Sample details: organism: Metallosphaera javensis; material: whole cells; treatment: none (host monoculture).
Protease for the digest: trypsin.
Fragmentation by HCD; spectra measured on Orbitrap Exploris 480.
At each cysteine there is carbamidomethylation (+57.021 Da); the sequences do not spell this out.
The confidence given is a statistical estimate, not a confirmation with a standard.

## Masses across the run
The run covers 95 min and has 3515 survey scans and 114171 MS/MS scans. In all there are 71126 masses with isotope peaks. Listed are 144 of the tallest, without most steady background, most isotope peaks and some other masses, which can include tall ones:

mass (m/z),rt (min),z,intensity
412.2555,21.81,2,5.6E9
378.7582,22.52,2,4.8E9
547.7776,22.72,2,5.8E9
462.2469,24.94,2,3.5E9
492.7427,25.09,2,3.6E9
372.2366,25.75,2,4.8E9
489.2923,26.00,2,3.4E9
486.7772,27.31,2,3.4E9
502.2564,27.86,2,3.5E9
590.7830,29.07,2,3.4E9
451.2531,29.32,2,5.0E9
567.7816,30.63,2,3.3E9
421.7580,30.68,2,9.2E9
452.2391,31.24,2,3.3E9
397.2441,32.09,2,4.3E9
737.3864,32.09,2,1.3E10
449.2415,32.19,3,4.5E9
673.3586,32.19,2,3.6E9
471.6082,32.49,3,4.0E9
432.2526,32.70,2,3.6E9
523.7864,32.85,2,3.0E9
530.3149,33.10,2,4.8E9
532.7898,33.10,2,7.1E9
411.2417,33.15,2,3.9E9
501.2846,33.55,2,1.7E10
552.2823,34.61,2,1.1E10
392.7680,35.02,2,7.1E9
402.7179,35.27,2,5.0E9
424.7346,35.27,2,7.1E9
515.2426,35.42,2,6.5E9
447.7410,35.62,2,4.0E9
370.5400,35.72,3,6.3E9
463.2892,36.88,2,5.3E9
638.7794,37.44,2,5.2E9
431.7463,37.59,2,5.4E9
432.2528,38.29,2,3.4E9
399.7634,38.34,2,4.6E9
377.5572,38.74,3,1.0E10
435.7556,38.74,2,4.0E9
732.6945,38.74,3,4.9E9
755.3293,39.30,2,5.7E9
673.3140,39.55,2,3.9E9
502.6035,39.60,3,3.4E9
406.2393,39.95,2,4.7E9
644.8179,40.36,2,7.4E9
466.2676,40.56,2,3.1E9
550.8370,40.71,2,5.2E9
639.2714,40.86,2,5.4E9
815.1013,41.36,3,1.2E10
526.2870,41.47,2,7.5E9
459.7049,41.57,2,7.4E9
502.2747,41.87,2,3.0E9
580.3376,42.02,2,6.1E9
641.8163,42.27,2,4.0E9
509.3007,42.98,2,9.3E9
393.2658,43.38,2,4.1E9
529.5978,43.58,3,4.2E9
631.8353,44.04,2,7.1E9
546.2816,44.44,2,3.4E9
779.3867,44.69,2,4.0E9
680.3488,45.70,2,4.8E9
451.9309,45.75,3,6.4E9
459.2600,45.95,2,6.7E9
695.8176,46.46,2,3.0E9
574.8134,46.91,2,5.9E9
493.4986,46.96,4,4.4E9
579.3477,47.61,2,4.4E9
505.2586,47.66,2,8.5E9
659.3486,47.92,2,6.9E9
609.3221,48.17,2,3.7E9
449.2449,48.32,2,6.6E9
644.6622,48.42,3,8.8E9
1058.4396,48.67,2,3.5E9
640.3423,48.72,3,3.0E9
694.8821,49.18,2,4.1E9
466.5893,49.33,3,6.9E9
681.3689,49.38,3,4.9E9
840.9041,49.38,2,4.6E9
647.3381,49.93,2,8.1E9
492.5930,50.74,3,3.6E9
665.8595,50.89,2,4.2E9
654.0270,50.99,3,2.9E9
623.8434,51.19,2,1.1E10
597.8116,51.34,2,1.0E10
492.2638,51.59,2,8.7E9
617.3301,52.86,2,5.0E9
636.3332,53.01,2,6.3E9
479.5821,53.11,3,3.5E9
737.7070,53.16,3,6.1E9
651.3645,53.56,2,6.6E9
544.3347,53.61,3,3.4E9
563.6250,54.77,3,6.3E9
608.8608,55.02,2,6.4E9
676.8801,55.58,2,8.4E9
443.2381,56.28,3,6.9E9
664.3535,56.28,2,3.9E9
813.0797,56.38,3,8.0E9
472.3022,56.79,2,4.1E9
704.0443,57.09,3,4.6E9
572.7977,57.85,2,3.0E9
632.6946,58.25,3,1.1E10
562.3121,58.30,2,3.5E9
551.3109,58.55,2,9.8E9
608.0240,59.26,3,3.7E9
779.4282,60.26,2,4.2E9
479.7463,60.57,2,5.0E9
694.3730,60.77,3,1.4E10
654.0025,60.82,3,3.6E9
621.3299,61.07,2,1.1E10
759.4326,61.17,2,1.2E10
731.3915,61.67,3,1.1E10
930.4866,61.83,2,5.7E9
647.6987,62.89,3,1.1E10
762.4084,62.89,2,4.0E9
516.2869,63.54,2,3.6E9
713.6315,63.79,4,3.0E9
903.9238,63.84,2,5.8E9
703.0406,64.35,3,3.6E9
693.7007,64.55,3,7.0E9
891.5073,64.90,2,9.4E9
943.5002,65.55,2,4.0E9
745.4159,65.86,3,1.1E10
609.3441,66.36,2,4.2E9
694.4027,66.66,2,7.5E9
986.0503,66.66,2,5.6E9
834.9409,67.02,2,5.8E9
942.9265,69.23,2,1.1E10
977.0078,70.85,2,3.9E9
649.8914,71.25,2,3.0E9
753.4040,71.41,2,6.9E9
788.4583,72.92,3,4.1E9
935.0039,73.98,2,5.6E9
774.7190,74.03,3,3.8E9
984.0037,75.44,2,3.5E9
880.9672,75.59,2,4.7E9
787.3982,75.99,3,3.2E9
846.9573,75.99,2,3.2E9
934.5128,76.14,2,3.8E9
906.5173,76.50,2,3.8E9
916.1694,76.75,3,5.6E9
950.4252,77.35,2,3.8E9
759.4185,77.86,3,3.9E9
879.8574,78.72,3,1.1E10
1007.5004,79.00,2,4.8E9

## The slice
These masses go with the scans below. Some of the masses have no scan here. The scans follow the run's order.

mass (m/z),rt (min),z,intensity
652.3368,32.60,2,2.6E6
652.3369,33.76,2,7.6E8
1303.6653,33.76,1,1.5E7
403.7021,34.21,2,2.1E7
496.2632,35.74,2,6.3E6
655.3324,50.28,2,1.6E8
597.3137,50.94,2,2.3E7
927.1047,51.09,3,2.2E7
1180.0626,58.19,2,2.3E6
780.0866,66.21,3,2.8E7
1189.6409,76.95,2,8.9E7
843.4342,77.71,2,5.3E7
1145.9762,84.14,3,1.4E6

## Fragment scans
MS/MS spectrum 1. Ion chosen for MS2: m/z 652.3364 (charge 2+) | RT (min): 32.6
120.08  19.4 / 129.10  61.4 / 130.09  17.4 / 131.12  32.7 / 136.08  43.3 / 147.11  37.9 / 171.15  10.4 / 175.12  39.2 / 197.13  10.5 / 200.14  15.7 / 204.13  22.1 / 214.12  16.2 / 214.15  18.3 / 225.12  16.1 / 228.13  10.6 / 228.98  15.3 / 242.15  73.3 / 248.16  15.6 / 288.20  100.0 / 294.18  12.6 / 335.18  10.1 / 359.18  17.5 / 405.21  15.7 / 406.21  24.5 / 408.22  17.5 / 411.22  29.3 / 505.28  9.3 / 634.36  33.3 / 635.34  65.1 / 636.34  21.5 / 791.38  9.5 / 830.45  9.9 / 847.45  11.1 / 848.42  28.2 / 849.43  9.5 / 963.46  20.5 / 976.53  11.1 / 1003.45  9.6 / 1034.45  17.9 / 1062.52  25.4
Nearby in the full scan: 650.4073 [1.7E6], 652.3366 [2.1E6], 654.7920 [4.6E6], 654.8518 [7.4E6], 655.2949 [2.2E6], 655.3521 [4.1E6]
Ions assigned: y1 at 147.11 | y2 at 204.13 | y3 at 335.18 | y4 at 406.21 | y5 at 505.28 | y10 at 963.46 | y11 at 1062.52 | b2 at 242.15 | y1-18 at 129.10 | y1-17 at 130.09 | b2-17 at 225.12 | a2 at 214.15 | internal-VAMG at 359.18
First choice: IQVDGNTAVAMGK - very high

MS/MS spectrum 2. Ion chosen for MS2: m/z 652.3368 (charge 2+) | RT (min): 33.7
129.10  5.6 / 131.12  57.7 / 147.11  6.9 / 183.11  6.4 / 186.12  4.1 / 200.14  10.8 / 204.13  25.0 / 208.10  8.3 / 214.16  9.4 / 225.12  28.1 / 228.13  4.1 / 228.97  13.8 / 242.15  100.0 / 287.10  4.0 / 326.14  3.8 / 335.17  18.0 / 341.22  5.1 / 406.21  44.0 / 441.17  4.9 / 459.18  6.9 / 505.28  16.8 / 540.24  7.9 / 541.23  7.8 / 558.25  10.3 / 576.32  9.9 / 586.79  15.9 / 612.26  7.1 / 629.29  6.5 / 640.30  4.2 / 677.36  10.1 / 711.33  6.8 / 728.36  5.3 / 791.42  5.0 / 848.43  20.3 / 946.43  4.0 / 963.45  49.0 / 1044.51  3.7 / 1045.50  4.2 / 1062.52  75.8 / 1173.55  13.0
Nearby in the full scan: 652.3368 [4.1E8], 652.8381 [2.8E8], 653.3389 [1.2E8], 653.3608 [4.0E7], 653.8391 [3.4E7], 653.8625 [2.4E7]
Same precursor as scan 1. The peaks in common include that scan's b2, y1, y2, y3, y4, y5, y10 and y11.
Ions assigned: y1 at 147.11 | y2 at 204.13 | y3 at 335.17 | y4 at 406.21 | y5 at 505.28 | y6 at 576.32 | y7 at 677.36 | y9 at 848.43 | y10 at 963.45 | y11 at 1062.52 | b2 at 242.15 | b3 at 341.22 | b7 at 728.36 | y1-18 at 129.10 | y2-18 at 186.12 | y10-17 at 946.43 | y11-18 at 1044.51 | y11-17 at 1045.50 | y12-17 at 1173.55 | y12-18(2+) at 586.79 | b2-17 at 225.12 | b7-17 at 711.33 | a2 at 214.16 | internal-QV-28 at 200.14 | internal-QV at 228.13 | internal-DGN at 287.10
First choice: IQVDGNTAVAMGK - very high

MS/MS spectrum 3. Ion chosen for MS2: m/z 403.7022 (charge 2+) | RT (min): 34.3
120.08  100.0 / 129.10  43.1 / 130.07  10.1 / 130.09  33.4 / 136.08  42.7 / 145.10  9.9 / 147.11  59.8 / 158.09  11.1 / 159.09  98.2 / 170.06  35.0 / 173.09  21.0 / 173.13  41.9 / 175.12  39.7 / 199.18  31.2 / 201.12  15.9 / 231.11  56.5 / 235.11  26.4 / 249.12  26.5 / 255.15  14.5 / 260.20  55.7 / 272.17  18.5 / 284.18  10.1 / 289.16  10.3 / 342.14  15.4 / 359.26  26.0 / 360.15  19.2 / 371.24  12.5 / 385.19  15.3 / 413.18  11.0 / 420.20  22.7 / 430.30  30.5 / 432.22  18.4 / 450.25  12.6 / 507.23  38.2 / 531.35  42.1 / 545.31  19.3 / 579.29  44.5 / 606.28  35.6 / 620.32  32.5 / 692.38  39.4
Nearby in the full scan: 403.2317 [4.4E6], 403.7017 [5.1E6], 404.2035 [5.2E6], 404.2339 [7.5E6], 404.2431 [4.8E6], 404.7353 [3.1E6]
Ions assigned: y1 at 175.12 | y3 at 289.16 | y4 at 420.20 | y5 at 606.28 | b2 at 201.12 | y1-17 at 158.09 | a2 at 173.13 | Imm-W at 159.09
First choice: SLWMGGR - moderate

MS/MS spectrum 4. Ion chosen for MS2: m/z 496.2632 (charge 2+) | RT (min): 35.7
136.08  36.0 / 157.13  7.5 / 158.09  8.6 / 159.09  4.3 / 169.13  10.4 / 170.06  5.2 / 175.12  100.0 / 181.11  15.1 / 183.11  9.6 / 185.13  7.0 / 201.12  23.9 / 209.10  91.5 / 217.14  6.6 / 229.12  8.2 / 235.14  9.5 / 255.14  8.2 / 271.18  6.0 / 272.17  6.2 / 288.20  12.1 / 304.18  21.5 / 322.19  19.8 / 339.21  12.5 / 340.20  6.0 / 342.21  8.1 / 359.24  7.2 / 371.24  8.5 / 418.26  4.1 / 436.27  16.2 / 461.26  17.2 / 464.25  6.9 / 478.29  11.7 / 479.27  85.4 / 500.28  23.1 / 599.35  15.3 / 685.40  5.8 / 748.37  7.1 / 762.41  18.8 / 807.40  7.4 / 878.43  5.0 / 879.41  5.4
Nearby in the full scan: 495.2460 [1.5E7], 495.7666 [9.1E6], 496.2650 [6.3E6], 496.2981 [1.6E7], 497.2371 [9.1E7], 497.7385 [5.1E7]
Ions assigned: y1 at 175.12 | y2 at 288.20 | y6 at 807.40 | y7 at 878.43 | b2 at 185.13 | y1-17 at 158.09 | y2-17 at 271.18 | a2 at 157.13
First choice: LAEFENIR - moderate / EVYVEVPR picked at isotope +1 - very low
More than one peptide fits the precursor and some of the fragments.

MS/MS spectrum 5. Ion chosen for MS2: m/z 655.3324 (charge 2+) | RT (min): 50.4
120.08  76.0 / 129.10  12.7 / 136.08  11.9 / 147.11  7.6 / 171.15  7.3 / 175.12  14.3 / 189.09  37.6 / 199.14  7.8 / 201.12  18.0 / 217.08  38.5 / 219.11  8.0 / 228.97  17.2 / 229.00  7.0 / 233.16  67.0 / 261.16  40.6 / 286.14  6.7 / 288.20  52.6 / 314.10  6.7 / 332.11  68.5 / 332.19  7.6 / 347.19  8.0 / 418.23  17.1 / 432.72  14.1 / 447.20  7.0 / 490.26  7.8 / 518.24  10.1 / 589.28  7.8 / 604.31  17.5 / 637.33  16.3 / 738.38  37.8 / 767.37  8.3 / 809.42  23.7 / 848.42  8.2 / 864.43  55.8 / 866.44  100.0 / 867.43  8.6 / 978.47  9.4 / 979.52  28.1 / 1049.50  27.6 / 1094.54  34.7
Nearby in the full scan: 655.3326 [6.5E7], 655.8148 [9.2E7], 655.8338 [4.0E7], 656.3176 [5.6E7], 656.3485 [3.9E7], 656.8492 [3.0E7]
Ions assigned: y1 at 147.11 | y3 at 347.19 | y4 at 418.23 | y5 at 604.31 | y6 at 767.37 | y7 at 864.43 | y7(2+) at 432.72 | y8 at 978.47 | y9 at 1049.50 | b2 at 261.16 | b3 at 332.19 | y1-18 at 129.10 | a2 at 233.16 | internal-PYW at 447.20 | internal-PYWA at 518.24 | Imm-F at 120.08 | Imm-Y at 136.08
First choice: LFANPYWAAEK - very high

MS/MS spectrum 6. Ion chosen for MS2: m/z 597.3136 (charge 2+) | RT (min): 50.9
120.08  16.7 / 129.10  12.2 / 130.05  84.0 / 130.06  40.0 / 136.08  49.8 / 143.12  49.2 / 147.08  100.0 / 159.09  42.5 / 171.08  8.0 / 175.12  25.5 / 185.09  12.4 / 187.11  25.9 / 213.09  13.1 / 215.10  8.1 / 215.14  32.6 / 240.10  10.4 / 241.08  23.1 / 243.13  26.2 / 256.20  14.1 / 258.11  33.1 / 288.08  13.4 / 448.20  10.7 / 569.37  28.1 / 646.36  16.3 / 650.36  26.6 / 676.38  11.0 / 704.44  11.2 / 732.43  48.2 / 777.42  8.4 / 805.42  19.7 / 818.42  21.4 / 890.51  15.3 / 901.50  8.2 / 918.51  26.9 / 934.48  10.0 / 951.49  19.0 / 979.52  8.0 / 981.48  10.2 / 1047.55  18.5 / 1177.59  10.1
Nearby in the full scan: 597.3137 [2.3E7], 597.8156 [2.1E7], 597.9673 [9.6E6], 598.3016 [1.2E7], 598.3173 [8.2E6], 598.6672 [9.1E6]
Ions assigned: y1 at 147.08 | y7 at 951.49 | b2 at 243.13 | b5 at 569.37 | b6 at 732.43 | b7 at 918.51 | b8 at 1047.55 | y1-17 at 130.05 | y2-18 at 258.11 | a2 at 215.14 | a6 at 704.44 | a7 at 890.51 | internal-LK(+14.02) at 256.20 | Imm-Y at 136.08 | Imm-W at 159.09
First choice: IELK(+14.02)AYWEQ - high

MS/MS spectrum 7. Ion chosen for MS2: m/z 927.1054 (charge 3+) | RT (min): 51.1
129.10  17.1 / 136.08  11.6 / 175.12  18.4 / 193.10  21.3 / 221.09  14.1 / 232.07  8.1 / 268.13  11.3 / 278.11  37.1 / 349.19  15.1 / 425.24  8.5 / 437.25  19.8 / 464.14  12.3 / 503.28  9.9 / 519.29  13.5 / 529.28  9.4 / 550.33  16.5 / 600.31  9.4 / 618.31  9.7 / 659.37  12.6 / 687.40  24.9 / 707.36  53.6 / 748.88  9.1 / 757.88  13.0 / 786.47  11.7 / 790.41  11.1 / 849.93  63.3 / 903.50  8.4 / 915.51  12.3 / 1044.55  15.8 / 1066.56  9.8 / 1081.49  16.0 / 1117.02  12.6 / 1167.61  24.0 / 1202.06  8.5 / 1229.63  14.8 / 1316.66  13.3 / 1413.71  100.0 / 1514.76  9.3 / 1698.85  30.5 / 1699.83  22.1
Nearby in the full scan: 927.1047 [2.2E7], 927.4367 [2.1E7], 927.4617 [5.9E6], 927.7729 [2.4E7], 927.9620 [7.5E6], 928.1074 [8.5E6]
Ions assigned: y1 at 175.12 | y3 at 437.25 | y4 at 550.33 | y5 at 687.40 | y6 at 786.47 | y7 at 915.51 | y8 at 1044.55 | y10 at 1229.63 | y11 at 1316.66 | y12 at 1413.71 | y12(2+) at 707.36 | y13 at 1514.76 | y13(2+) at 757.88 | y15 at 1698.85 | y15(2+) at 849.93 | y19(2+) at 1081.49 | y20(2+) at 1117.02 | y22(2+) at 1202.06 | b2 at 221.09 | b3 at 278.11 | y13-18(2+) at 748.88 | b6-18 at 529.28 | b7-18 at 600.31 | a2 at 193.10 | internal-AC at 232.07 | internal-CSTD at 464.14 | Imm-Y at 136.08
First choice: GYGVGLACSTDPSTPSGQEEVHLYVR - very high

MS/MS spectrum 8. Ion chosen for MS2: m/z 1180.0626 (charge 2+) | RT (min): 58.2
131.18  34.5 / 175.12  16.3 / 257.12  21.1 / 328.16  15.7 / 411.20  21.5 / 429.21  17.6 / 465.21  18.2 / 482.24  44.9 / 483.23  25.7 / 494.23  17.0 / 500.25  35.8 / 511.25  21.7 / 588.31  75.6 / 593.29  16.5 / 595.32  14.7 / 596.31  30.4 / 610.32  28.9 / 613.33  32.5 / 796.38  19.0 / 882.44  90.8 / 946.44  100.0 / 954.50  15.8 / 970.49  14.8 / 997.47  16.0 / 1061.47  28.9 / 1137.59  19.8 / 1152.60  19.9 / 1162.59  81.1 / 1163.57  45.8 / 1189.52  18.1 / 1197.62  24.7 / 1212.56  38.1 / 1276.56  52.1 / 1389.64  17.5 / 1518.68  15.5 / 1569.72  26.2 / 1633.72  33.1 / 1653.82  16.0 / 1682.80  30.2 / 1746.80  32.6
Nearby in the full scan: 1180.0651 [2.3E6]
Ions assigned: y1 at 175.12 | y5 at 588.31 | y8 at 946.44 | y9 at 1061.47 | y10 at 1189.52 | y11 at 1276.56 | y12 at 1389.64 | y13 at 1518.68 | y14 at 1633.72 | y15 at 1746.80 | b3 at 257.12 | b4 at 328.16 | b5 at 429.21 | b6 at 500.25 | b7 at 613.33 | b10 at 970.49 | y8-64 at 882.44 | y9-64 at 997.47 | y11-64 at 1212.56 | y14-64 at 1569.72 | y15-64 at 1682.80 | b5-18 at 411.20 | b6-18 at 482.24 | b7-18 at 595.32 | b7-17 at 596.31
First choice: AANATAILDEISQDPNM(+15.99)PSQTR - very high

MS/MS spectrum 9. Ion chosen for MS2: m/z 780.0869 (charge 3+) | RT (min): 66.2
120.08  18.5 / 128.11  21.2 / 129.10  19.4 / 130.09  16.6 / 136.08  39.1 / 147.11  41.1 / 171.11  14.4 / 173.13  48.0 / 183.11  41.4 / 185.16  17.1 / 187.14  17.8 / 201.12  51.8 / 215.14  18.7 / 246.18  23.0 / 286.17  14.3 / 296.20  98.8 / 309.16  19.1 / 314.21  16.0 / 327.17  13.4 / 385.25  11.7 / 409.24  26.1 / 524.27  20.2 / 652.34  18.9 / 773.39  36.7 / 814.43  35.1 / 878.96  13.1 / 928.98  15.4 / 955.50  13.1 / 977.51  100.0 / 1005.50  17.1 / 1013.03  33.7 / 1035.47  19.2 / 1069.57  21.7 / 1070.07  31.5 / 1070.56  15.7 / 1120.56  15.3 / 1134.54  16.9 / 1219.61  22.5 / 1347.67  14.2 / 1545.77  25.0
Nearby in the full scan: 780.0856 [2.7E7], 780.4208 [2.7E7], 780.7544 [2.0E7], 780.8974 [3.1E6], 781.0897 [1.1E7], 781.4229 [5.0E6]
Ions assigned: y1 at 147.11 | y2 at 246.18 | y3 at 409.24 | y4 at 524.27 | y13(2+) at 814.43 | y15(2+) at 928.98 | y16(2+) at 977.51 | y17(2+) at 1013.03 | y18(2+) at 1069.57 | b2 at 201.12 | b3 at 314.21 | b4 at 385.25 | y1-18 at 129.10 | y1-17 at 130.09 | b2-18 at 183.11 | b3-18 at 296.20 | a2 at 173.13 | internal-TL-28 at 187.14 | internal-TL at 215.14 | internal-TLA at 286.17 | internal-PTQ-18 at 309.16 | internal-PTQ at 327.17 | Imm-F at 120.08 | Imm-Y at 136.08 | y18(2+) 13C at 1070.07
First choice: VTLAPTQPIRFDQTFVDYVK - high

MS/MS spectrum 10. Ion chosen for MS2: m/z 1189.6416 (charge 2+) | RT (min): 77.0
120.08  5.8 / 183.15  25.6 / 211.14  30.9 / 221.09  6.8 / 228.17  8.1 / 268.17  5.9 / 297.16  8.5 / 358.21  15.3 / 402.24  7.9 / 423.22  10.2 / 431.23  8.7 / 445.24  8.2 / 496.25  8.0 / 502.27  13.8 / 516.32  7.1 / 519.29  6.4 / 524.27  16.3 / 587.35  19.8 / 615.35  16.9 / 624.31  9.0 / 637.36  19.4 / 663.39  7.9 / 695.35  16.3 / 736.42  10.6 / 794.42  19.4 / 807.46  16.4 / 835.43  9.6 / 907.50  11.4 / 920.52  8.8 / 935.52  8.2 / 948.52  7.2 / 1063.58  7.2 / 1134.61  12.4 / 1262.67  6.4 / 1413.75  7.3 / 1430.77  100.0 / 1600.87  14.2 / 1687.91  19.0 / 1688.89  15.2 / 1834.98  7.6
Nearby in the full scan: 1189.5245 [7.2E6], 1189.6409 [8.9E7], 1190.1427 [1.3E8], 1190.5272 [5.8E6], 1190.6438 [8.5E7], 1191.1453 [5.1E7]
Ions assigned: y3 at 423.22 | y4 at 524.27 | y5 at 637.36 | y6 at 736.42 | y7 at 807.46 | y8 at 935.52 | y9 at 1063.58 | y10 at 1134.61 | y11 at 1262.67 | y13 at 1430.77 | y15 at 1600.87 | y16 at 1687.91 | y17 at 1834.98 | b2 at 221.09 | b4 at 431.23 | b8 at 835.43 | b9 at 948.52 | y13-17 at 1413.75 | a9 at 920.52 | internal-LP-28 at 183.15 | internal-LP at 211.14 | internal-GLP at 268.17 | internal-PAQ at 297.16 | internal-PLF at 358.21 | internal-PLFS at 445.24 | internal-PAQAQ at 496.25 | internal-PLFSG at 502.27 | internal-PLFSGL at 615.35 | internal-PAQAQQ at 624.31 | Imm-F at 120.08
First choice: YGLPLFSGLPAQAQQAVLTFEK - very high

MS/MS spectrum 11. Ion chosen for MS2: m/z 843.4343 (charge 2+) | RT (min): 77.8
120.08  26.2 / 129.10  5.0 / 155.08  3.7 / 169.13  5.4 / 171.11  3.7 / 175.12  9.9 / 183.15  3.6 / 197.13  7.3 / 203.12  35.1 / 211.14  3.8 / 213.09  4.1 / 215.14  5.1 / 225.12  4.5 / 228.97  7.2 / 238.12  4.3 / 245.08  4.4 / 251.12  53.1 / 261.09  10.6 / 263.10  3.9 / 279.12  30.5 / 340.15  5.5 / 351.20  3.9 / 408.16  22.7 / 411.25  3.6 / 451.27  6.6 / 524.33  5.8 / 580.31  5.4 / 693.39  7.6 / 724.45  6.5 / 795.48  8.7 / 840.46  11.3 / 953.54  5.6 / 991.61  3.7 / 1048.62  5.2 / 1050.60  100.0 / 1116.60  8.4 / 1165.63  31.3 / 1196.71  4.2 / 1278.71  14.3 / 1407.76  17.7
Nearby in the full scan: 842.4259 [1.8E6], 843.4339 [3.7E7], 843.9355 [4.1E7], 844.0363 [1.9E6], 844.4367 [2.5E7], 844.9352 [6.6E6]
Ions assigned: y1 at 175.12 | y3 at 451.27 | y4 at 580.31 | y5 at 693.39 | y6 at 840.46 | y7 at 953.54 | y8 at 1050.60 | y9 at 1165.63 | y10 at 1278.71 | y11 at 1407.76 | b2 at 279.12 | b3 at 408.16 | a2 at 251.12 | internal-PL-28 at 183.15 | internal-PL at 211.14 | internal-DP at 213.09 | internal-ME at 261.09 | Imm-F at 120.08
First choice: FMEIDPLFLEYLR - very high

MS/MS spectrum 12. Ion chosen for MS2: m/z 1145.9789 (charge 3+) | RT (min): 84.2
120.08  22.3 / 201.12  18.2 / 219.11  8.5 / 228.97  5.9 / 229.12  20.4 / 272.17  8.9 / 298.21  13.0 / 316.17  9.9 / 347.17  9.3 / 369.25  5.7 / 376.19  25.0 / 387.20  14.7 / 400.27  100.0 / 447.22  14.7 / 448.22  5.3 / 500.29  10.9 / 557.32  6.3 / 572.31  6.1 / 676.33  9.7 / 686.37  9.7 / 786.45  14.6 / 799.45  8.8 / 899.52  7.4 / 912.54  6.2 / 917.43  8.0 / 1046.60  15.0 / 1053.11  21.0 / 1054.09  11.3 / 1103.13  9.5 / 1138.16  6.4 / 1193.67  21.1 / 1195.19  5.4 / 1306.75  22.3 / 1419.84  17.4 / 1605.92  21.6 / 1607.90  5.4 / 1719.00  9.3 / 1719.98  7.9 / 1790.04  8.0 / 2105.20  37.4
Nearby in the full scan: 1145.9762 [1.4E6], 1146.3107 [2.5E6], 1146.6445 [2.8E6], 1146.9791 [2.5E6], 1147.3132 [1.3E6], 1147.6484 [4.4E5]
Ions assigned: y3 at 400.27 | y5 at 572.31 | y7 at 786.45 | y8 at 899.52 | y9 at 1046.60 | y10 at 1193.67 | y11 at 1306.75 | y12 at 1419.84 | y13 at 1605.92 | y14 at 1719.00 | y15 at 1790.04 | y18 at 2105.20 | y18(2+) at 1053.11 | y20(2+) at 1138.16 | b2 at 229.12 | b3 at 376.19 | b4 at 447.22 | b6 at 676.33 | b9-18 at 917.43 | a2 at 201.12 | internal-FA at 219.11 | internal-ALI at 298.21 | internal-PFA at 316.17 | internal-FAQ at 347.17 | internal-PFAA at 387.20 | internal-FAQT at 448.22 | internal-PFAAL at 500.29 | internal-PFAALW at 686.37 | Imm-F at 120.08
First choice: DIFAQTSTALIAVPFAALWLLFFITLGDPRK - very high

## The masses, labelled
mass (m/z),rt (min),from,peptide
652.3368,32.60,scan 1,IQVDGNTAVAMGK
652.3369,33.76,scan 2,IQVDGNTAVAMGK
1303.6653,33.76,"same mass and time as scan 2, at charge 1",IQVDGNTAVAMGK
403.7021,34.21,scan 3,SLWMGGR (uncertain)
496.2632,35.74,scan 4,LAEFENIR (uncertain)
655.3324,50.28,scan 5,LFANPYWAAEK
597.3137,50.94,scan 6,IELK(+14.02)AYWEQ
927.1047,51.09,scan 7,GYGVGLACSTDPSTPSGQEEVHLYVR
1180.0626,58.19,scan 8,AANATAILDEISQDPNM(+15.99)PSQTR
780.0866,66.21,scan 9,VTLAPTQPIRFDQTFVDYVK
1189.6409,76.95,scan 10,YGLPLFSGLPAQAQQAVLTFEK
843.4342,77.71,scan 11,FMEIDPLFLEYLR
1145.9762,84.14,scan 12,DIFAQTSTALIAVPFAALWLLFFITLGDPRK